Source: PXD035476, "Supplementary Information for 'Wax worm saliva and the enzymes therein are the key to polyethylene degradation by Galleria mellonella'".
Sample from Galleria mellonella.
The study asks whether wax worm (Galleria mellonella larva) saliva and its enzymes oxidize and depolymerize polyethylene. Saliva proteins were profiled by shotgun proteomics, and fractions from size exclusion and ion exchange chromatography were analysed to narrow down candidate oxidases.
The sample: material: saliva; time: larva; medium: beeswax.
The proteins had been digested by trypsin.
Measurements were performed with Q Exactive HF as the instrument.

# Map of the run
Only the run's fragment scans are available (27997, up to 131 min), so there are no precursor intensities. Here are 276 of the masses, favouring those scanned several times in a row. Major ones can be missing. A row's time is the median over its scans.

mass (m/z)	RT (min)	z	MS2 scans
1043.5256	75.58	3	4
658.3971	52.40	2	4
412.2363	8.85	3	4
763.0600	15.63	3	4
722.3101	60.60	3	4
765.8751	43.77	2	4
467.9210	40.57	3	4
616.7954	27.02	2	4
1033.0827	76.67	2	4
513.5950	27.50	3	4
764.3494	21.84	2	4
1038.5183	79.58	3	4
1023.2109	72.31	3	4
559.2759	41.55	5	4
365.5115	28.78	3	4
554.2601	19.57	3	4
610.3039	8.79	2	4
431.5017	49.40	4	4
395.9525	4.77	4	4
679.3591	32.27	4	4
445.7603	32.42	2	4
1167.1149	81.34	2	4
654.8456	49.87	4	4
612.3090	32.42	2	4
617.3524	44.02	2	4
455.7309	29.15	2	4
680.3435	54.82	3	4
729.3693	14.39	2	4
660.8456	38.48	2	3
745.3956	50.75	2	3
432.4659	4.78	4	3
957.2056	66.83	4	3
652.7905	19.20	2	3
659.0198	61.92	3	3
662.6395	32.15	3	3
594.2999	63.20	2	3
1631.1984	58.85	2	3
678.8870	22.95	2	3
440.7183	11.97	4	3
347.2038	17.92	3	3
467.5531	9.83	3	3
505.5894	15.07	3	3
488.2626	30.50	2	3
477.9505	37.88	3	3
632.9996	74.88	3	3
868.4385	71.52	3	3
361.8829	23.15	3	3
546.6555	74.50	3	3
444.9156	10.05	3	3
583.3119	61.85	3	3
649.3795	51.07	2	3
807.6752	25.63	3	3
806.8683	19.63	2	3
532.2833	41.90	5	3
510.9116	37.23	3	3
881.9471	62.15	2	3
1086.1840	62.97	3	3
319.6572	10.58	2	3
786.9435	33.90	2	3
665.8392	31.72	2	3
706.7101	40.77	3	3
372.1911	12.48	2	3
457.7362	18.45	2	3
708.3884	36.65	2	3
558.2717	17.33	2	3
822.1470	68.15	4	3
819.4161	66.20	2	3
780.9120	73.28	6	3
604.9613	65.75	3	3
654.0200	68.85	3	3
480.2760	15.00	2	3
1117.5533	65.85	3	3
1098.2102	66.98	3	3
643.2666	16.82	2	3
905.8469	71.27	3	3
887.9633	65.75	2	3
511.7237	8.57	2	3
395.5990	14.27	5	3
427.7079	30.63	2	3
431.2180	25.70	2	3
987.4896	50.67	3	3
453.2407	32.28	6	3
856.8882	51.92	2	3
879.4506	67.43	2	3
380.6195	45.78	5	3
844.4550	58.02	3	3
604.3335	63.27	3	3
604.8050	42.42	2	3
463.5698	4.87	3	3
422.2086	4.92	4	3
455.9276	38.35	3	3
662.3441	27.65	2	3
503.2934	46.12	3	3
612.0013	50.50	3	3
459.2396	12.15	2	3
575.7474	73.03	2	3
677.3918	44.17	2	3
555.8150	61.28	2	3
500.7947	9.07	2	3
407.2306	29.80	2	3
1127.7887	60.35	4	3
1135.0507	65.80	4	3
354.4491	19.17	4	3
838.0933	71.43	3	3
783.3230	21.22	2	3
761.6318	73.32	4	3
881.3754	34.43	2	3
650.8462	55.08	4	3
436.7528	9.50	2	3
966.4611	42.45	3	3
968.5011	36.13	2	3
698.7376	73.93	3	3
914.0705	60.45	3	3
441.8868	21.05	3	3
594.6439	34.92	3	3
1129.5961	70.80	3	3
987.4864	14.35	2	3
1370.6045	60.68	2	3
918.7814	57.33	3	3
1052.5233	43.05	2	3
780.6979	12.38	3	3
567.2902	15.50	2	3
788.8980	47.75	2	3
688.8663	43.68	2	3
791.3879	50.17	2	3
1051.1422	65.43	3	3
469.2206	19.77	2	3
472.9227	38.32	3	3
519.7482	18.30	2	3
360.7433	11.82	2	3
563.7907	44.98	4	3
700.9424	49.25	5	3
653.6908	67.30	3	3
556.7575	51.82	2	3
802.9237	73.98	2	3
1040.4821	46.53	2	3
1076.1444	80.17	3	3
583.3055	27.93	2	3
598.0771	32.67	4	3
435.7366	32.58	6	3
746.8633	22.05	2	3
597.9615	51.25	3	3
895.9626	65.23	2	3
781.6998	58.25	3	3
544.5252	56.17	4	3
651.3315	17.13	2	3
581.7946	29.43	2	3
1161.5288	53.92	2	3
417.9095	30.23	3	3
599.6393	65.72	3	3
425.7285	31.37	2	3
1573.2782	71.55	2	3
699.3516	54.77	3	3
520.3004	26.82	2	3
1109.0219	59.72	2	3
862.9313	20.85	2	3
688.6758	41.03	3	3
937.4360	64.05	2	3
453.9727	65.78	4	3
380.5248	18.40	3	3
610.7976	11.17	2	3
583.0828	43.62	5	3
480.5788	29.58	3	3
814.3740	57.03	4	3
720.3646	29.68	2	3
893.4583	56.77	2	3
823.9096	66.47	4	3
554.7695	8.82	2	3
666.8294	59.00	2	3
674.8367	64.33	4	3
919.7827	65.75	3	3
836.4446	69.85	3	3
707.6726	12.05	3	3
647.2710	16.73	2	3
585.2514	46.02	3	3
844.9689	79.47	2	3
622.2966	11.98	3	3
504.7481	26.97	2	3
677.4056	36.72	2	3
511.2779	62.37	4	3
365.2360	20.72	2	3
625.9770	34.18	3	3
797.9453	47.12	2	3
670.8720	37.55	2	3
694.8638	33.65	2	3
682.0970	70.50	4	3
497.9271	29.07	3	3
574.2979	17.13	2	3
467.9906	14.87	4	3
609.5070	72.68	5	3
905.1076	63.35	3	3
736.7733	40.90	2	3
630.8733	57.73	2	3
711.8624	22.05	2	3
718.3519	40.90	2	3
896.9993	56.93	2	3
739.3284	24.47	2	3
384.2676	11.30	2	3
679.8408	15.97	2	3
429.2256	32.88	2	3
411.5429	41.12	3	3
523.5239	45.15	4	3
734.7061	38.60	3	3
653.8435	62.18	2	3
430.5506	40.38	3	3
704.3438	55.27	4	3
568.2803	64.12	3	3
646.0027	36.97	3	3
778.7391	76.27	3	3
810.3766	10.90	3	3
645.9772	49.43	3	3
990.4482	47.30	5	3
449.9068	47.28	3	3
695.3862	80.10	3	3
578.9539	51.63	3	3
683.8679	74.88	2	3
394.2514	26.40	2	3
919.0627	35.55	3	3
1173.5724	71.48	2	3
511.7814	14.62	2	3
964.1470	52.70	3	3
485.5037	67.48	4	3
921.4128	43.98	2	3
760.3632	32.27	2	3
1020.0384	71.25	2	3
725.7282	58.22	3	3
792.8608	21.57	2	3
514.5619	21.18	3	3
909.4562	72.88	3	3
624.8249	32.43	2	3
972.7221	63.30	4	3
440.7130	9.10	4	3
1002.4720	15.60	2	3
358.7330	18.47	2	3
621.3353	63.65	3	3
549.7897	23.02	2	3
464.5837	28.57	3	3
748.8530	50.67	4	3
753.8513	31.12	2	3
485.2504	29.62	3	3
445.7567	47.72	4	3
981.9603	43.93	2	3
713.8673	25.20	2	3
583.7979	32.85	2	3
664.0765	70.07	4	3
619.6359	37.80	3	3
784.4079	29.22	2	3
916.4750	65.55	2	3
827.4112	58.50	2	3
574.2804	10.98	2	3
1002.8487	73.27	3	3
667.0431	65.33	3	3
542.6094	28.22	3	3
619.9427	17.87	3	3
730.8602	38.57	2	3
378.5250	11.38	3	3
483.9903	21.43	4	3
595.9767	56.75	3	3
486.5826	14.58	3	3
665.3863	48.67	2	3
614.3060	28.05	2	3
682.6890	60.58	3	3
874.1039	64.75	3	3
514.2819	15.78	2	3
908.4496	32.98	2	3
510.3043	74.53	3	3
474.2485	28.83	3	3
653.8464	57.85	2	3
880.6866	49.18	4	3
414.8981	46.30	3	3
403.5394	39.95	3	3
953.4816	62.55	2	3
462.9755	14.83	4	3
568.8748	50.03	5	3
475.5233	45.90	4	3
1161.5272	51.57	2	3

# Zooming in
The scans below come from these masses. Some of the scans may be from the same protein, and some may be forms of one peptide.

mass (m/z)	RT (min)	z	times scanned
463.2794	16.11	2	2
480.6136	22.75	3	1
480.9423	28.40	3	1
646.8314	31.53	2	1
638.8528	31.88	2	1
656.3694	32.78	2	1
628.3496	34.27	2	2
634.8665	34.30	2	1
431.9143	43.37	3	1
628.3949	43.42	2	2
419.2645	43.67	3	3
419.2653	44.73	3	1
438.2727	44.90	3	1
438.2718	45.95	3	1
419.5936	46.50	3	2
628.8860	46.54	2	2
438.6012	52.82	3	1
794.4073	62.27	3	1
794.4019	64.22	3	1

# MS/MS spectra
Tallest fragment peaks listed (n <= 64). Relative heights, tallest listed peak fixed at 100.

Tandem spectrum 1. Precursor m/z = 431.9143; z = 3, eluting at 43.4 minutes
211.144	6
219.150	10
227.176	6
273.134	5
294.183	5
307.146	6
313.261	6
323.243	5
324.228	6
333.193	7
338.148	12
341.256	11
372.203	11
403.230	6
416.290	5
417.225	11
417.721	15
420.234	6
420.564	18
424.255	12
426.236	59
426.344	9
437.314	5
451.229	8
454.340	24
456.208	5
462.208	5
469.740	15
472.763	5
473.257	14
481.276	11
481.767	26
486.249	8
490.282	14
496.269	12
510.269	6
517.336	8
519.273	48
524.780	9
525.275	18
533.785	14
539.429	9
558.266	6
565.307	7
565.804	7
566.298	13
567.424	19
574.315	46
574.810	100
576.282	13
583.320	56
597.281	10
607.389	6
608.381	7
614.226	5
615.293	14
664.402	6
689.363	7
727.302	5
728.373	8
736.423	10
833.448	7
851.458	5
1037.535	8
Best candidate: KVLLLLENWK, carrying a calcium ion in place of two protons (+37.947 Da) at an undetermined site (90%)
Peak labels: 211.144 b2-NH3 | 227.176 internal LL | 313.261 a3 | 323.243 b3-H2O | 324.228 b3-NH3 | 333.193 y2 | 341.256 b3 | 424.255 b7(2+) | 426.236 prec-NH3(3+) | 426.344 a4 | 437.314 b4-NH3 | 454.340 b4 | 472.763 b8-NH3(2+) | 481.276 b8(2+) | 524.780 y8-H2O(2+) | 525.275 y8-NH3(2+) | 533.785 y8(2+) | 539.429 a5 | 565.307 b9-H2O(2+) | 565.804 b9-NH3(2+) | 567.424 b5 | 574.315 b9(2+) | 574.810 y9-NH3(2+) | 583.320 y9(2+) | 614.226 y4

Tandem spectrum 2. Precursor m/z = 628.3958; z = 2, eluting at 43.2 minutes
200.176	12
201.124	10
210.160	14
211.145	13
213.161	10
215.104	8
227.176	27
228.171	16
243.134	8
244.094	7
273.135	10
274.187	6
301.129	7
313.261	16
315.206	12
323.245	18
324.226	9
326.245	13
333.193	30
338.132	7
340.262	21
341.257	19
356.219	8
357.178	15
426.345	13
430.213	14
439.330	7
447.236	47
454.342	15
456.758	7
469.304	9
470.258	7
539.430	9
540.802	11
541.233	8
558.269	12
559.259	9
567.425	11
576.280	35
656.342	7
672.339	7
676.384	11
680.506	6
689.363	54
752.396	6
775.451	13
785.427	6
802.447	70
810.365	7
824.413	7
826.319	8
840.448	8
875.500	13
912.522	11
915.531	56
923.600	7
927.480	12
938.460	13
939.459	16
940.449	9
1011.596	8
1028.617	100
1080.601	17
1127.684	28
Relative to scan 1, this peptide measures about 37.94 Da lighter. The peaks in common include scan 1's b3, b4, b5 and y2. Shifted by that mass: that scan's y4 to 576.280.
Best candidate: KVLLLLENWK (99%)
Peak labels: 200.176 a2 | 210.160 b2-H2O | 211.145 b2-NH3 | 213.161 internal VL | 227.176 internal LL | 228.171 b2 | 243.134 internal LE | 244.094 internal EN | 273.135 internal NW-CO | 301.129 internal NW | 313.261 a3 | 323.245 b3-H2O | 324.226 b3-NH3 | 326.245 internal VLL | 333.193 y2 | 340.262 internal LLL | 341.257 b3 | 356.219 internal LLE | 357.178 internal LEN | 426.345 a4 | 430.213 y3-NH3 | 439.330 internal VLLL | 447.236 y3 | 454.342 b4 | 469.304 internal LLLE | 539.430 a5 | 558.269 y4-H2O | 567.425 b5 | 576.280 y4 | 672.339 y5-NH3 | 680.506 b6 | 689.363 y5 | 785.427 y6-NH3 | 802.447 y6 | 915.531 y7 | 923.600 b8 | 1011.596 y8-NH3 | 1028.617 y8 | 1127.684 y9

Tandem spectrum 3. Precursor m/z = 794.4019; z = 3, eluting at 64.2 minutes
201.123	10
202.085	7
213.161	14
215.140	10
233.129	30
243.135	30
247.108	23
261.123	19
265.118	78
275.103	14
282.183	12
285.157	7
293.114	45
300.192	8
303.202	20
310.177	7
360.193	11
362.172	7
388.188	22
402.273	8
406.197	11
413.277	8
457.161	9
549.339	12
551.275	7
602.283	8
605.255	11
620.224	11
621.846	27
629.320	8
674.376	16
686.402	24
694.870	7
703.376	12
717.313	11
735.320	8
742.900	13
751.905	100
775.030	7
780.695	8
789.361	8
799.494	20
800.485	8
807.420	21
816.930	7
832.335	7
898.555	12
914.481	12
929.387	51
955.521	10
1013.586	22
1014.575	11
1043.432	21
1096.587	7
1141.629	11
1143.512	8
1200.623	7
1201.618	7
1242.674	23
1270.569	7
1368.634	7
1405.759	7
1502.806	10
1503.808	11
Best candidate: VLLLLEN(deam)WKQVDPDDEYYK (60%) / VLLLLENWKQ(deam)VDPDDEYYK (15%)
Peak labels, assuming the first: 213.161 b2 | 310.177 y2 | 602.283 y4 | 717.313 y5 | 832.335 y6 | 929.387 y7

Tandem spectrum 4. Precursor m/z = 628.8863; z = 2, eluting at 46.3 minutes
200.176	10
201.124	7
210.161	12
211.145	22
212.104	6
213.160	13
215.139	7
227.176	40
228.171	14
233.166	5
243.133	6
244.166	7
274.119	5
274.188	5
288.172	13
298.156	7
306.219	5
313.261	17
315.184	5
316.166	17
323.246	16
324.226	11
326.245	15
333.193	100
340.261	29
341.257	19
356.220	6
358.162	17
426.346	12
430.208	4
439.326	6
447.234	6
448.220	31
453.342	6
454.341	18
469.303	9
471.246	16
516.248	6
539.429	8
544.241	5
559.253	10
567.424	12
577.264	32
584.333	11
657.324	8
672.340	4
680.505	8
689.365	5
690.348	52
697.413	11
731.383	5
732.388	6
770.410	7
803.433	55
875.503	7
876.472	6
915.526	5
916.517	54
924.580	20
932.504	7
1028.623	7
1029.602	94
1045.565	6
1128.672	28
Against scan 2, this peptide measures about 0.98 Da heavier. The peaks in common include scan 2's b2, b3, b4, b5, b6 and y2. Shifted by that mass: that scan's b8 to 924.580, y3 to 448.220, y4 to 577.264, y5 to 690.348, y6 to 803.433.
Best candidate: KVLLLLEN(deam)WK (99%)
Peak labels: 200.176 a2 | 210.161 b2-H2O | 211.145 b2-NH3 | 213.160 internal VL | 215.139 internal LE-CO | 227.176 internal LL | 228.171 b2 | 243.133 internal LE | 313.261 a3 | 315.184 y2-H2O | 316.166 y2-NH3 | 323.246 b3-H2O | 324.226 b3-NH3 | 326.245 internal VLL | 333.193 y2 | 340.261 internal LLL | 341.257 b3 | 356.220 internal LLE | 358.162 internal LEN(deam) | 426.346 a4 | 430.208 y3-H2O | 439.326 internal VLLL | 448.220 y3 | 453.342 internal LLLL | 454.341 b4 | 469.303 internal LLLE | 471.246 internal LLEN(deam) | 539.429 a5 | 544.241 internal LEN(deam)W | 559.253 y4-H2O | 567.424 b5 | 577.264 y4 | 672.340 y5-H2O | 680.505 b6 | 690.348 y5 | 803.433 y6 | 916.517 y7 | 924.580 b8 | 1029.602 y8 | 1128.672 y9

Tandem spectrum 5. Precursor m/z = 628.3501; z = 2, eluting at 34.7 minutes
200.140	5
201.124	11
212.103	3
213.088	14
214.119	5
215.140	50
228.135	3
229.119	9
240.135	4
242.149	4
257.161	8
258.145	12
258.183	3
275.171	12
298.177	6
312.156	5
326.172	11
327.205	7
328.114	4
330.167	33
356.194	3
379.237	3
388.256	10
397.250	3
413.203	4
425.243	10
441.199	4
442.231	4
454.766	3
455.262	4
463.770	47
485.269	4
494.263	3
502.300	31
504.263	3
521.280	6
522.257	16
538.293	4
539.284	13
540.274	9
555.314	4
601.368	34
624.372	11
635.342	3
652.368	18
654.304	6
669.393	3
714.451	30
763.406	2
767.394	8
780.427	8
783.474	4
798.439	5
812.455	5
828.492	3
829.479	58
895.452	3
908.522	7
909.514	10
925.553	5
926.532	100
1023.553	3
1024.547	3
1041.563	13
Best candidate: TLDPN(deam)LVNIQK (99%)
Peak labels: 200.140 internal NI-CO | 201.124 internal LD-CO | 213.088 internal DP | 214.119 internal VN | 215.140 b2 | 228.135 internal NI | 229.119 internal LD | 242.149 internal IQ | 257.161 y2-H2O | 258.145 y2-NH3 | 275.171 y2 | 312.156 b3-H2O | 326.172 internal LDP | 327.205 internal LVN | 328.114 internal DPN(deam) | 330.167 b3 | 356.194 internal NIQ | 388.256 y3 | 425.243 internal PN(deam)LV | 441.199 internal LDPN(deam) | 442.231 internal N(deam)LVN | 455.262 internal VNIQ | 463.770 y8(2+) | 485.269 y4-NH3 | 502.300 y4 | 521.280 y9(2+) | 539.284 internal PN(deam)LVN | 601.368 y5 | 652.368 internal PN(deam)LVNI | 714.451 y6 | 812.455 y7-NH3 | 829.479 y7 | 909.514 y8-NH3 | 926.532 y8 | 1023.553 y9-H2O | 1024.547 y9-H2O iso1 | 1041.563 y9

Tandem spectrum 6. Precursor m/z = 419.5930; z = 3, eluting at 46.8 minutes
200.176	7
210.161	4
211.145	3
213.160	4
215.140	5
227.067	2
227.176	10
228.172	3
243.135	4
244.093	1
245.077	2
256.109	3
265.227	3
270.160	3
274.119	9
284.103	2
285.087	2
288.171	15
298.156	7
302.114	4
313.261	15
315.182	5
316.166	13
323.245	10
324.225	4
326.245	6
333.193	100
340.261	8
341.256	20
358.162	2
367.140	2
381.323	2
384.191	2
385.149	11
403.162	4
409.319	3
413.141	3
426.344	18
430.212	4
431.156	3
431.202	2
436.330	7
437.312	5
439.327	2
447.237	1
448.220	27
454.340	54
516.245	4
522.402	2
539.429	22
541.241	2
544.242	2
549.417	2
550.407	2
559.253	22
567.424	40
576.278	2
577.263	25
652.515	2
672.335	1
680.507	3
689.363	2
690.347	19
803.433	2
Same neutral mass as scan 4, at another charge and at about the same time. Recurring here: scan 4's b4, b5, b6, y2, y3, y4, y5 and y6.
Best candidate: KVLLLLEN(deam)WK (99%)
Peak labels: 200.176 a2 | 210.161 b2-H2O | 211.145 b2-NH3 | 213.160 internal VL | 215.140 internal LE-CO | 227.067 internal EN(deam)-H2O | 227.176 internal LL | 228.172 b2 | 243.135 internal LE | 245.077 internal EN(deam) | 274.119 internal N(deam)W-CO | 302.114 internal N(deam)W | 313.261 a3 | 315.182 y2-H2O | 316.166 y2-NH3 | 323.245 b3-H2O | 324.225 b3-NH3 | 326.245 internal VLL | 333.193 y2 | 340.261 internal LLL | 341.256 b3 | 358.162 internal LEN(deam) | 426.344 a4 | 430.212 y3-H2O | 431.156 internal EN(deam)W | 436.330 b4-H2O | 437.312 b4-NH3 | 439.327 internal VLLL | 448.220 y3 | 454.340 b4 | 539.429 a5 | 544.242 internal LEN(deam)W | 549.417 b5-H2O | 559.253 y4-H2O | 567.424 b5 | 577.263 y4 | 652.515 a6 | 672.335 y5-H2O | 680.507 b6 | 690.347 y5 | 803.433 y6

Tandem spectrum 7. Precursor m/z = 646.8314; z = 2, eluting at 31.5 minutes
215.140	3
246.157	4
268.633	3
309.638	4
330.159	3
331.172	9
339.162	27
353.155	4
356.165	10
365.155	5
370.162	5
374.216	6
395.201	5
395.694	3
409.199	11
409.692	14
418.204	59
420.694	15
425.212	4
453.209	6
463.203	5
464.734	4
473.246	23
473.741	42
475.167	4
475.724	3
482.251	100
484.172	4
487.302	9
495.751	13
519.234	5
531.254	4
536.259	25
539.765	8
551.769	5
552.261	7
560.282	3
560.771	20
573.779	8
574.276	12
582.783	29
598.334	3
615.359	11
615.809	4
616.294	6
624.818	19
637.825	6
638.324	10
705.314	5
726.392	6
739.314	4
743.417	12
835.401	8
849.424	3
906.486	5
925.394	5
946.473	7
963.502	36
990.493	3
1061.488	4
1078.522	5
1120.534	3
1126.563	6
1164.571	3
Best candidate: no reliable match

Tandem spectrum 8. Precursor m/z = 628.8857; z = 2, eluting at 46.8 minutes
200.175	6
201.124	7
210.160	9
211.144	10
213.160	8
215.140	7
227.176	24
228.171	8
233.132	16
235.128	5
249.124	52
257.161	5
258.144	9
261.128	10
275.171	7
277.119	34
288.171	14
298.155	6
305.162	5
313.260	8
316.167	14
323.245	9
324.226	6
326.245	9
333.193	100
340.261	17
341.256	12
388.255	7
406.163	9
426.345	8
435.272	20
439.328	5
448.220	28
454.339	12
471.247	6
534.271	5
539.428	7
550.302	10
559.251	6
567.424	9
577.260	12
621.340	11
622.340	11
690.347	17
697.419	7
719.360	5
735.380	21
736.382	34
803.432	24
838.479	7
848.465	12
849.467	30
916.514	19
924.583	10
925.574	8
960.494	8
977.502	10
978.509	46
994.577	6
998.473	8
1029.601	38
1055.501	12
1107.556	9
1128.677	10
The same neutral mass as scan 6, in a different charge state and at about the same time. Recurring here: that scan's b3, b4, b5, y2, y3, y4, y5 and y6.
Best candidate: KVLLLLEN(deam)WK (99%)
Peak labels: 200.175 a2 | 210.160 b2-H2O | 211.144 b2-NH3 | 228.171 b2 | 313.260 a3 | 316.167 y2-NH3 | 323.245 b3-H2O | 324.226 b3-NH3 | 326.245 internal VLL | 333.193 y2 | 340.261 internal LLL | 341.256 b3 | 426.345 a4 | 439.328 internal VLLL | 448.220 y3 | 454.339 b4 | 471.247 internal LLEN(deam) | 539.428 a5 | 559.251 y4-H2O | 567.424 b5 | 577.260 y4 | 690.347 y5 | 803.432 y6 | 916.514 y7 | 924.583 b8 | 1029.601 y8 | 1128.677 y9

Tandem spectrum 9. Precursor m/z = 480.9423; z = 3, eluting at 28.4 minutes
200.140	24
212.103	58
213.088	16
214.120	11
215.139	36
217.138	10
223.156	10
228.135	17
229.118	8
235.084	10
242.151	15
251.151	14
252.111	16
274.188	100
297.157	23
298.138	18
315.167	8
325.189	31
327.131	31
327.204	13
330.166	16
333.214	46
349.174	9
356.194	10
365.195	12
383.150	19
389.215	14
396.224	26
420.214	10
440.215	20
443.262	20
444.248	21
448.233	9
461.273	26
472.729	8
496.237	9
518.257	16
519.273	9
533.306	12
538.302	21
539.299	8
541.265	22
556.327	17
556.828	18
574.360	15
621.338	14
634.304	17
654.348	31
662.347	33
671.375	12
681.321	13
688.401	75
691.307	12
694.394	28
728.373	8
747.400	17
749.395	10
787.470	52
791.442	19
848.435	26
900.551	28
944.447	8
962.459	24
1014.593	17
Against scan 5, the neutral mass is about 185.12 Da heavier. The peaks in common include that scan's b2 and b3. Shifted by that mass, divided by the ion's charge: scan 5's y7 to 1014.593 (y8 here), y8(2+) to 556.327 (y9(2+) here).
Best candidate: TLDPNLVNIQK(cm)K (70%) / TLDPNLVNIQKK(cm) (5%)
Peak labels, assuming the first: 215.139 b2 | 325.189 internal PNL | 327.131 internal DPN | 327.204 internal NLV | 330.166 b3 | 333.214 y2 | 356.194 internal NIQ | 440.215 internal LDPN | 443.262 y3-H2O | 444.248 y3-NH3 | 461.273 y3 | 538.302 internal PNLVN | 541.265 b5 | 556.327 y9(2+) | 556.828 y9(2+) iso1 | 574.360 y4 | 654.348 b6 | 671.375 y5-NH3 | 688.401 y5 | 787.470 y6 | 900.551 y7 | 1014.593 y8

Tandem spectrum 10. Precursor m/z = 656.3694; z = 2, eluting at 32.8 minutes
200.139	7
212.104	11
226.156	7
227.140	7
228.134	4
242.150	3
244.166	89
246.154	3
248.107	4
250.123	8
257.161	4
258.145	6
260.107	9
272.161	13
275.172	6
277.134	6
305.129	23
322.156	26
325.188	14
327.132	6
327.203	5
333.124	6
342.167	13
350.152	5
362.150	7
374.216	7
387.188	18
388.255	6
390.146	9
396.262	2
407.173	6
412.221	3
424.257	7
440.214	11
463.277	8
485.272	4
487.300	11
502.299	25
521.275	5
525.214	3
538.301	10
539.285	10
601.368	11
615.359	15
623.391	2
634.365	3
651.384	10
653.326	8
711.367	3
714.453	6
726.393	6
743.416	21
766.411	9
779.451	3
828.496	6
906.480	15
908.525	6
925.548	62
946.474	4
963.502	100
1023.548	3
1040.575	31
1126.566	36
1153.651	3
Relative to scan 5, this peptide measures about 56.04 Da heavier. Recurring here: scan 5's y2, y3, y4, y5 and y6.
Best candidate: (cam)-TLDPNLVNIQK (85%)
Peak labels: 200.139 internal NL-CO | 212.104 internal PN | 228.134 internal NL | 242.150 internal IQ | 244.166 a2 | 257.161 y2-H2O | 258.145 y2-NH3 | 272.161 b2 | 275.172 y2 | 325.188 internal PNL | 327.132 internal DPN | 327.203 internal NLV | 387.188 b3 | 388.255 y3 | 424.257 internal PNLV | 440.214 internal LDPN | 463.277 y8(2+) | 485.272 y4-NH3 | 502.299 y4 | 538.301 internal PNLVN | 601.368 y5 | 651.384 internal PNLVNI | 711.367 b6 | 714.453 y6 | 828.496 y7 | 908.525 y8-NH3 | 925.548 y8 | 1023.548 y9-NH3 | 1040.575 y9 | 1153.651 y10

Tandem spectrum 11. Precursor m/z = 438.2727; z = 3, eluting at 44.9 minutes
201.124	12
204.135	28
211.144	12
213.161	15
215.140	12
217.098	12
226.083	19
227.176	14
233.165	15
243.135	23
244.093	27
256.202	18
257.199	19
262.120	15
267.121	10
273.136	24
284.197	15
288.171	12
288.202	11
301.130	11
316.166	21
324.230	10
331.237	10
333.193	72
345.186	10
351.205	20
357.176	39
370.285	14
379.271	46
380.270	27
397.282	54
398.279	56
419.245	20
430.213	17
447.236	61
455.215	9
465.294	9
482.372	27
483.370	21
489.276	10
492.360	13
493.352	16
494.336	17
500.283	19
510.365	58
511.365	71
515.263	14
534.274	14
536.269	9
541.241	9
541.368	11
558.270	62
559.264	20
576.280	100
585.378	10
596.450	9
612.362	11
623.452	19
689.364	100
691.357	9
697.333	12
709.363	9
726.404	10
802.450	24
Against scan 2, the neutral mass is about 57.02 Da heavier. Recurring here: scan 2's y2, y3, y4, y5 and y6. Shifted by that mass: that scan's b3 to 398.279, b4 to 511.365.
Best candidate: (cam)-KVLLLLENWK (60%) / K(cam)VLLLLENWK (15%)
Peak labels, assuming the first: 213.161 internal VL | 215.140 internal LE-CO | 226.083 internal EN-H2O | 227.176 internal LL | 243.135 internal LE | 244.093 internal EN | 257.199 a2 | 273.136 internal NW-CO | 301.130 internal NW | 316.166 y2-NH3 | 333.193 y2 | 345.186 y5(2+) | 357.176 internal LEN | 370.285 a3 | 380.270 b3-H2O | 398.279 b3 | 430.213 y3-NH3 | 447.236 y3 | 483.370 a4 | 493.352 b4-H2O | 494.336 b4-NH3 | 511.365 b4 | 558.270 y4-H2O | 576.280 y4 | 689.364 y5 | 802.450 y6

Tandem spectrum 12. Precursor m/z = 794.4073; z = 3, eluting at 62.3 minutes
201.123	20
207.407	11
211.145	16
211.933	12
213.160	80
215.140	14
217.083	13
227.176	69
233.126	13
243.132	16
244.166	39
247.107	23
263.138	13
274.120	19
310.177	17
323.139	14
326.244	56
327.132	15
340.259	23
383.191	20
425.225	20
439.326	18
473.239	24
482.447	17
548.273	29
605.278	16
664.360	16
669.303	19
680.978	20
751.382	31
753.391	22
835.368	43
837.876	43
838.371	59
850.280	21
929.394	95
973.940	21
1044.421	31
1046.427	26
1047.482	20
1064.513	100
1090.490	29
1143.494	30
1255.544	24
Best candidate: VLLLLENWKQVDPDDEYYK as its M+1 isotope (45%) / VLLLLEN(deam)WKQVDPDDEYYK (35%) / VLLLLENWKQ(deam)VDPDDEYYK (10%)
Peak labels, assuming the first: 213.160 b2 | 310.177 y2 | 326.244 b3 | 340.259 internal LLL | 439.326 b4 | 473.239 y3 | 929.394 y7 | 1044.421 y8 | 1143.494 y9

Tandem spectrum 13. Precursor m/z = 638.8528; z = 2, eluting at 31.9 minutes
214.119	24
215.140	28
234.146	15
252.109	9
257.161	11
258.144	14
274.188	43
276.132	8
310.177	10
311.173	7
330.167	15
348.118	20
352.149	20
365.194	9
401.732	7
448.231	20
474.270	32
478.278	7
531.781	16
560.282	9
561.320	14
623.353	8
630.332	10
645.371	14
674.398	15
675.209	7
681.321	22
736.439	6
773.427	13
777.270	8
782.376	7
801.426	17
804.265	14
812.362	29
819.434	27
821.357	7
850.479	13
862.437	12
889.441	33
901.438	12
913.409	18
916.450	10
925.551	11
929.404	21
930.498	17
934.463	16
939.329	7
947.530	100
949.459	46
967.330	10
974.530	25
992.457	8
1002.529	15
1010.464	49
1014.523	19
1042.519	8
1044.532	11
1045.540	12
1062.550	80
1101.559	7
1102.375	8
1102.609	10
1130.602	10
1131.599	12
Best candidate: unassigned

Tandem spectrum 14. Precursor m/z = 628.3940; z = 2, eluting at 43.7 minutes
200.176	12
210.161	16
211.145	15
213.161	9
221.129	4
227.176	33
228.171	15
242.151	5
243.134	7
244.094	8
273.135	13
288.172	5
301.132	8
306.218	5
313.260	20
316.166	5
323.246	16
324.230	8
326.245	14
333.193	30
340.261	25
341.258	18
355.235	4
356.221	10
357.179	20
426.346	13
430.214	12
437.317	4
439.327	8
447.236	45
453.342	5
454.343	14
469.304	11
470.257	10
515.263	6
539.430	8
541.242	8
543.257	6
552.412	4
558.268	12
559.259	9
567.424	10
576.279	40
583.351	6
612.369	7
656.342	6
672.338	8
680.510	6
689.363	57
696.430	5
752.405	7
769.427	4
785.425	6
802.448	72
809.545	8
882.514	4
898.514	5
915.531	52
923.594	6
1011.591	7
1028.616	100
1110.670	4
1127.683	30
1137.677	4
The same precursor as scan 2. The peaks in common include scan 2's y2, y3, y4, y5, y6, y7, y8 and y9.
Best candidate: KVLLLLENWK (99%)
Peak labels: 200.176 a2 | 210.161 b2-H2O | 211.145 b2-NH3 | 213.161 internal VL | 227.176 internal LL | 228.171 b2 | 243.134 internal LE | 244.094 internal EN | 273.135 internal NW-CO | 301.132 internal NW | 313.260 a3 | 316.166 y2-NH3 | 323.246 b3-H2O | 324.230 b3-NH3 | 326.245 internal VLL | 333.193 y2 | 340.261 internal LLL | 341.258 b3 | 356.221 internal LLE | 357.179 internal LEN | 426.346 a4 | 430.214 y3-NH3 | 437.317 b4-NH3 | 439.327 internal VLLL | 447.236 y3 | 453.342 internal LLLL | 454.343 b4 | 469.304 internal LLLE | 539.430 a5 | 543.257 internal LENW | 558.268 y4-H2O | 567.424 b5 | 576.279 y4 | 672.338 y5-NH3 | 680.510 b6 | 689.363 y5 | 785.425 y6-NH3 | 802.448 y6 | 809.545 b7 | 915.531 y7 | 923.594 b8 | 1011.591 y8-NH3 | 1028.616 y8 | 1127.683 y9

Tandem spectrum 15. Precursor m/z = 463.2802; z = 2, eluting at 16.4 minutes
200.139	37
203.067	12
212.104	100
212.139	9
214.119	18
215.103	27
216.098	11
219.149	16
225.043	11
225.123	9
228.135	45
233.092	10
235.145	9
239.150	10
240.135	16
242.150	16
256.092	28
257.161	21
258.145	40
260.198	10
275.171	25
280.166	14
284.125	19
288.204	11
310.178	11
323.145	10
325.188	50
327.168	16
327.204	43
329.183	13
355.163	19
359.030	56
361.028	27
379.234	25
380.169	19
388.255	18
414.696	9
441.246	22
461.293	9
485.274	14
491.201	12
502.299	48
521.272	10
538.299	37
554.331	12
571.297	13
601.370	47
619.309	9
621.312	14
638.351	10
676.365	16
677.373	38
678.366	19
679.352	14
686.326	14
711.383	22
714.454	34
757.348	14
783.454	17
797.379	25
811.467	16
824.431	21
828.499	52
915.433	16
Relative to scan 10, the neutral mass is about 386.18 Da lighter. Shared peaks include scan 10's y2, y3, y4, y5, y6 and y7. Moved by the same mass: that scan's b6 to 325.188 (b3 here).
Best candidate: PNLVNIQK (99%)
Peak labels: 212.104 b2 | 257.161 y2-H2O | 258.145 y2-NH3 | 275.171 y2 | 325.188 b3 | 327.204 internal NLV | 388.255 y3 | 441.246 internal NLVN | 485.274 y4-NH3 | 502.299 y4 | 521.272 b5-NH3 | 538.299 b5 | 601.370 y5 | 714.454 y6 | 811.467 y7-NH3 | 828.499 y7

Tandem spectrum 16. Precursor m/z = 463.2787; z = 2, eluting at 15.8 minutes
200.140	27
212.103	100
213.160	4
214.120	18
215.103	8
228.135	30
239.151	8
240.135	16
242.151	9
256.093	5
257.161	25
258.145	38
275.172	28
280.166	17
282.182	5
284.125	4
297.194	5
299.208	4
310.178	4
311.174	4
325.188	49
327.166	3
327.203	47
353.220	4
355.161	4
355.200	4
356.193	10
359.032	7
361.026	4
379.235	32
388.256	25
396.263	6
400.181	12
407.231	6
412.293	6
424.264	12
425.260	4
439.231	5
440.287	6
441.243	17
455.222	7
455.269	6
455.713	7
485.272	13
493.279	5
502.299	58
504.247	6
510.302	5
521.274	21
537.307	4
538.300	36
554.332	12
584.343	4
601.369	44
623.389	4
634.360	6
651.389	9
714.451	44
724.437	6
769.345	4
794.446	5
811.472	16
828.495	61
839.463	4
The same precursor as scan 15. Recurring here: that scan's b3, b5, y2, y3, y4, y5, y6 and y7.
Best candidate: PNLVNIQK (99%)
Peak labels: 200.140 internal NL-CO | 212.103 b2 | 213.160 internal LV | 214.120 internal VN | 228.135 internal NL | 242.151 internal IQ | 257.161 y2-H2O | 258.145 y2-NH3 | 275.172 y2 | 297.194 a3 | 325.188 b3 | 327.203 internal NLV | 356.193 internal NIQ | 388.256 y3 | 407.231 b4-NH3 | 440.287 internal LVNI | 441.243 internal NLVN | 485.272 y4-NH3 | 502.299 y4 | 510.302 a5 | 521.274 b5-NH3 | 538.300 b5 | 584.343 y5-NH3 | 601.369 y5 | 623.389 a6 | 634.360 b6-NH3 | 651.389 b6 | 714.451 y6 | 811.472 y7-NH3 | 828.495 y7

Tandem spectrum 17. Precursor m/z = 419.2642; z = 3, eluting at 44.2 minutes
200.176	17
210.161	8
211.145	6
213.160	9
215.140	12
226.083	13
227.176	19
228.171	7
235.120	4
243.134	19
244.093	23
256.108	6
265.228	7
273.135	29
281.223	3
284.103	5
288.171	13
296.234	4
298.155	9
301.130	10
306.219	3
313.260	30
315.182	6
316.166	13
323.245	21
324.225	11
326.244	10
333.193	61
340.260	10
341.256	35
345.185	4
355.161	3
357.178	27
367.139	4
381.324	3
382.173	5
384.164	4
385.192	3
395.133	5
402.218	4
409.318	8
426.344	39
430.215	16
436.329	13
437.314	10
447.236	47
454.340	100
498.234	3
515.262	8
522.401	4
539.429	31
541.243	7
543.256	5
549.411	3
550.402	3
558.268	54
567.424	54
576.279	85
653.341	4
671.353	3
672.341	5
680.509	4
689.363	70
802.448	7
The same neutral mass as scan 14, in a different charge state. Shared peaks include that scan's b4, b5, b6, y2, y3, y4, y5 and y6.
Best candidate: KVLLLLENWK (99%)
Peak labels: 200.176 a2 | 210.161 b2-H2O | 211.145 b2-NH3 | 213.160 internal VL | 215.140 internal LE-CO | 226.083 internal EN-H2O | 227.176 internal LL | 228.171 b2 | 243.134 internal LE | 244.093 internal EN | 273.135 internal NW-CO | 301.130 internal NW | 313.260 a3 | 315.182 y2-H2O | 316.166 y2-NH3 | 323.245 b3-H2O | 326.244 internal VLL | 333.193 y2 | 340.260 internal LLL | 341.256 b3 | 345.185 y5(2+) | 357.178 internal LEN | 426.344 a4 | 436.329 b4-H2O | 437.314 b4-NH3 | 447.236 y3 | 454.340 b4 | 539.429 a5 | 543.256 internal LENW | 549.411 b5-H2O | 550.402 b5-NH3 | 558.268 y4-H2O | 567.424 b5 | 576.279 y4 | 671.353 y5-H2O | 672.341 y5-NH3 | 680.509 b6 | 689.363 y5 | 802.448 y6

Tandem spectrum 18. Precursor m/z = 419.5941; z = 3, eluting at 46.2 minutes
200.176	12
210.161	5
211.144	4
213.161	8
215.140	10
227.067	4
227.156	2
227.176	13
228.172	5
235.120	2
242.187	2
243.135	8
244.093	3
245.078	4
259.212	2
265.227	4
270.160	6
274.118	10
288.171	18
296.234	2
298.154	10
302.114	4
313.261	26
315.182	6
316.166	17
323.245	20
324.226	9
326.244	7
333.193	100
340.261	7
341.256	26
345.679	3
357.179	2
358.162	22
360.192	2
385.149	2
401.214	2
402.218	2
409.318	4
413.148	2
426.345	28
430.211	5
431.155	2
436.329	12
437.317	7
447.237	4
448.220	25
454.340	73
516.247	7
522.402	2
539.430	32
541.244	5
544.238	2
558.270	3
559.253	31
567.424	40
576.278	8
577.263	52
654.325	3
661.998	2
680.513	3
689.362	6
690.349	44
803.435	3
Same neutral mass as scan 4, at another charge and at about the same time. Shared peaks include that scan's b4, b5, b6, y2, y3, y4, y5 and y6.
Best candidate: KVLLLLEN(deam)WK (99%)
Peak labels: 200.176 a2 | 210.161 b2-H2O | 211.144 b2-NH3 | 213.161 internal VL | 215.140 internal LE-CO | 227.067 internal EN(deam)-H2O | 227.176 internal LL | 228.172 b2 | 243.135 internal LE | 245.078 internal EN(deam) | 274.118 internal N(deam)W-CO | 302.114 internal N(deam)W | 313.261 a3 | 315.182 y2-H2O | 316.166 y2-NH3 | 323.245 b3-H2O | 324.226 b3-NH3 | 326.244 internal VLL | 333.193 y2 | 340.261 internal LLL | 341.256 b3 | 345.679 y5(2+) | 358.162 internal LEN(deam) | 402.218 y6(2+) | 413.148 internal EN(deam)W-H2O | 426.345 a4 | 430.211 y3-H2O | 431.155 internal EN(deam)W | 436.329 b4-H2O | 437.317 b4-NH3 | 448.220 y3 | 454.340 b4 | 539.430 a5 | 559.253 y4-H2O | 567.424 b5 | 577.263 y4 | 680.513 b6 | 690.349 y5 | 803.435 y6

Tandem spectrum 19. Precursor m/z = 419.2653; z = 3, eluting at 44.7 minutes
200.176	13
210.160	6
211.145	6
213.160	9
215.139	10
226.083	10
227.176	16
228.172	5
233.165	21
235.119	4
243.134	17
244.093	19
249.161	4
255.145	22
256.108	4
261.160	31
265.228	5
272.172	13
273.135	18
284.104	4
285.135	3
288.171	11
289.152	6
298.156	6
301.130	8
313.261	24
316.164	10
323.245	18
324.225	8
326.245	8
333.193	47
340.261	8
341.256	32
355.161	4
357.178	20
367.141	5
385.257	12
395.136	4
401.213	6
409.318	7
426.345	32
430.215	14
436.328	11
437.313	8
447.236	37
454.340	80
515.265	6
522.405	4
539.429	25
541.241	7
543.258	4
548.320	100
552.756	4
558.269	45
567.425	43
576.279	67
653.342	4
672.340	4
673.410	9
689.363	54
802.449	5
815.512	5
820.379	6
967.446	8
Same neutral mass as scan 14, at another charge. Recurring here: scan 14's b3, b4, b5, y2, y3, y4, y5 and y6.
Best candidate: KVLLLLENWK (99%)
Peak labels: 200.176 a2 | 210.160 b2-H2O | 211.145 b2-NH3 | 213.160 internal VL | 215.139 internal LE-CO | 226.083 internal EN-H2O | 227.176 internal LL | 228.172 b2 | 243.134 internal LE | 244.093 internal EN | 273.135 internal NW-CO | 301.130 internal NW | 313.261 a3 | 316.164 y2-NH3 | 323.245 b3-H2O | 324.225 b3-NH3 | 326.245 internal VLL | 333.193 y2 | 340.261 internal LLL | 341.256 b3 | 357.178 internal LEN | 426.345 a4 | 436.328 b4-H2O | 437.313 b4-NH3 | 447.236 y3 | 454.340 b4 | 539.429 a5 | 543.258 internal LENW | 558.269 y4-H2O | 567.425 b5 | 576.279 y4 | 672.340 y5-NH3 | 689.363 y5 | 802.449 y6

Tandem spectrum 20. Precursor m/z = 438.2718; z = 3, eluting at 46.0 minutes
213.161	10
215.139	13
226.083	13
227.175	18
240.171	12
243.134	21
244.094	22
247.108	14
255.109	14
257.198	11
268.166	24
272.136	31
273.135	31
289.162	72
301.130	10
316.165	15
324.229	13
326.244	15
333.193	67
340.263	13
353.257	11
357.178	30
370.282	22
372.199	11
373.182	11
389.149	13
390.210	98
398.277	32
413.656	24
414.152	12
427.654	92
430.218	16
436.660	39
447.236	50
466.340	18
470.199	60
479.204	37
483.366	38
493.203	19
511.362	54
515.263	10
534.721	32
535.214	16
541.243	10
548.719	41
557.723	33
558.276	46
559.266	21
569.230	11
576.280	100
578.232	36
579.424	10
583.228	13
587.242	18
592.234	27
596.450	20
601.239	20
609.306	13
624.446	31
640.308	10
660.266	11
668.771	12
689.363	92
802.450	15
Best candidate: K(cam)VLLLLENWK (50%) / (cam)-KVLLLLENWK (25%)
Peak labels, assuming the first: 257.198 a2 | 268.166 b2-NH3 | 316.165 y2-NH3 | 326.244 internal VLL | 333.193 y2 | 340.263 internal LLL | 357.178 internal LEN | 370.282 a3 | 398.277 b3 | 447.236 y3 | 483.366 a4 | 511.362 b4 | 576.280 y4 | 596.450 a5 | 624.446 b5 | 689.363 y5 | 802.450 y6

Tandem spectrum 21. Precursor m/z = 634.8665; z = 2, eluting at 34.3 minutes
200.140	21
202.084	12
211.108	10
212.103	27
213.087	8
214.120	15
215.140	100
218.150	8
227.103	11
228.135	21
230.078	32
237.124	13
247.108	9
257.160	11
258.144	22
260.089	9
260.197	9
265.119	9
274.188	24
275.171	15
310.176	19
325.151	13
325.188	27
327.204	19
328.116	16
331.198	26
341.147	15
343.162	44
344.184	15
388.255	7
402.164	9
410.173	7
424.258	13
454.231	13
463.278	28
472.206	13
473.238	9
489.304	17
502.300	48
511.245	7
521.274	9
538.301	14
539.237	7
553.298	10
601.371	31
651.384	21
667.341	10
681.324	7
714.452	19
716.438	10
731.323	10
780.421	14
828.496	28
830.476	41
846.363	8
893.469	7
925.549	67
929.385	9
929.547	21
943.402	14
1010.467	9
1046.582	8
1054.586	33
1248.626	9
Best candidate: unassigned

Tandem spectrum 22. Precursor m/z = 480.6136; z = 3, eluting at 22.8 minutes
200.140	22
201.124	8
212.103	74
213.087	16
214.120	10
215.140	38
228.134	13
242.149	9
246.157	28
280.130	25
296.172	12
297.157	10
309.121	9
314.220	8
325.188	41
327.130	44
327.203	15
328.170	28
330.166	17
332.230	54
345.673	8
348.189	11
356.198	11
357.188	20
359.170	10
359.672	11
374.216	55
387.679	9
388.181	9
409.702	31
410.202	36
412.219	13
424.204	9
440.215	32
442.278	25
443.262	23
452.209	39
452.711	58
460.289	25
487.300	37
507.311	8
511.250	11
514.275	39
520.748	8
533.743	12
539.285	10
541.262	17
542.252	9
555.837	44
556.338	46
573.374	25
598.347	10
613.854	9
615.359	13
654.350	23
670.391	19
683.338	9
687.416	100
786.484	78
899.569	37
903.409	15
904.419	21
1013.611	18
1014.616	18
Compared with scan 5, this peptide measures about 184.13 Da heavier. Shared peaks include that scan's b2 and b3. Shifted by that mass, divided by the ion's charge: scan 5's y7 to 1013.611 (y8 here), y8(2+) to 555.837 (y9(2+) here).
Best candidate: TLDPNLVNIQK(cam)K (65%) / TLDPNLVNIQKK(cam) (10%)
Peak labels, assuming the first: 215.140 b2 | 314.220 y2-H2O | 325.188 internal PNL | 327.130 internal DPN | 327.203 internal NLV | 330.166 b3 | 332.230 y2 | 440.215 internal LDPN | 442.278 y3-H2O | 443.262 y3-NH3 | 460.289 y3 | 507.311 y8(2+) | 541.262 b5 | 555.837 y9(2+) | 556.338 y9(2+) iso1 | 573.374 y4 | 654.350 b6 | 670.391 y5-NH3 | 687.416 y5 | 786.484 y6 | 899.569 y7 | 1013.611 y8 | 1014.616 y8 iso1

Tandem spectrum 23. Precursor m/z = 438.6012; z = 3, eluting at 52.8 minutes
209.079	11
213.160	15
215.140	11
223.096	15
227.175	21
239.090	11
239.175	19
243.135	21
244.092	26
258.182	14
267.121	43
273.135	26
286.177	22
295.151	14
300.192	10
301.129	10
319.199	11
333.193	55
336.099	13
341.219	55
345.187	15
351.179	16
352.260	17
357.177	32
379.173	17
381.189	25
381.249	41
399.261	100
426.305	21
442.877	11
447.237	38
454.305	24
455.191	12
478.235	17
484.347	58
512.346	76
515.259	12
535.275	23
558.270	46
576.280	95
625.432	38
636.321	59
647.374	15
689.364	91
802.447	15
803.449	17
Relative to scan 2, this peptide measures about 58.00 Da heavier. The peaks in common include that scan's y2, y3, y4, y5 and y6. Shifted by that mass: that scan's b2 to 286.177, b3 to 399.261, b4 to 512.346, b5 to 625.432.
Best candidate: K(cm)VLLLLENWK (75%)
Peak labels: 213.160 internal VL | 215.140 internal LE-CO | 227.175 internal LL | 243.135 internal LE | 244.092 internal EN | 258.182 a2 | 273.135 internal NW-CO | 286.177 b2 | 301.129 internal NW | 333.193 y2 | 345.187 y5(2+) | 357.177 internal LEN | 381.249 b3-H2O | 399.261 b3 | 447.237 y3 | 484.347 a4 | 512.346 b4 | 558.270 y4-H2O | 576.280 y4 | 625.432 b5 | 689.364 y5 | 802.447 y6

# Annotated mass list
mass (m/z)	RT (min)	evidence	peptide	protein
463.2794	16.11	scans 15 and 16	PNLVNIQK	Arylphorin-like (A0ABM3N0F0)
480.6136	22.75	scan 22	TLDPNLVNIQK(cam)K (uncertain)	Arylphorin-like (A0ABM3N0F0), if the peptide is right
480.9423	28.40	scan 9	TLDPNLVNIQK(cm)K (uncertain)	Arylphorin-like (A0ABM3N0F0), if the peptide is right
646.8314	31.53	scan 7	unlabelled	-
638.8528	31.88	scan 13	unlabelled	-
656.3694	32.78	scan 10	(cam)-TLDPNLVNIQK	Arylphorin-like (A0ABM3N0F0)
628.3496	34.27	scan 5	TLDPN(deam)LVNIQK	Arylphorin-like (A0ABM3N0F0)
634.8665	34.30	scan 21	unlabelled	-
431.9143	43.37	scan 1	KVLLLLENWK and a calcium ion in place of two protons (+37.947 Da), position not fixed by the fragments	Arylphorin-like (A0ABM3N0F0)
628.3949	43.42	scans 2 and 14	KVLLLLENWK	Arylphorin-like (A0ABM3N0F0)
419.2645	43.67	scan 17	KVLLLLENWK	Arylphorin-like (A0ABM3N0F0)
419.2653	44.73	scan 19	KVLLLLENWK	Arylphorin-like (A0ABM3N0F0)
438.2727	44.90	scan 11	(cam)-KVLLLLENWK (uncertain)	Arylphorin-like (A0ABM3N0F0), if the peptide is right
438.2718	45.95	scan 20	K(cam)VLLLLENWK (only a guess)	Arylphorin-like (A0ABM3N0F0), if the peptide is right
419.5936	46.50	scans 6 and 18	KVLLLLEN(deam)WK	Arylphorin-like (A0ABM3N0F0)
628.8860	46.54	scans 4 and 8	KVLLLLEN(deam)WK	Arylphorin-like (A0ABM3N0F0)
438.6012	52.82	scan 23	K(cm)VLLLLENWK (uncertain)	Arylphorin-like (A0ABM3N0F0), if the peptide is right
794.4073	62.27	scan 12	VLLLLENWKQVDPDDEYYK as its M+1 isotope (uncertain)	Arylphorin-like (A0ABM3N0F0)
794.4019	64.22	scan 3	VLLLLEN(deam)WKQVDPDDEYYK (uncertain)	Arylphorin-like (A0ABM3N0F0), if the peptide is right

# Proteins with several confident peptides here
- Scans 1, 2, 4, 5, 6, 8, 10, 12, 14, 15, 16, 17, 18 and 19: 4 peptides of Arylphorin-like (LOC113516215, A0ABM3N0F0). These scans cover residues 29-59 of its 700 residues. Scans 3, 9, 11, 20, 22 and 23 may belong here too.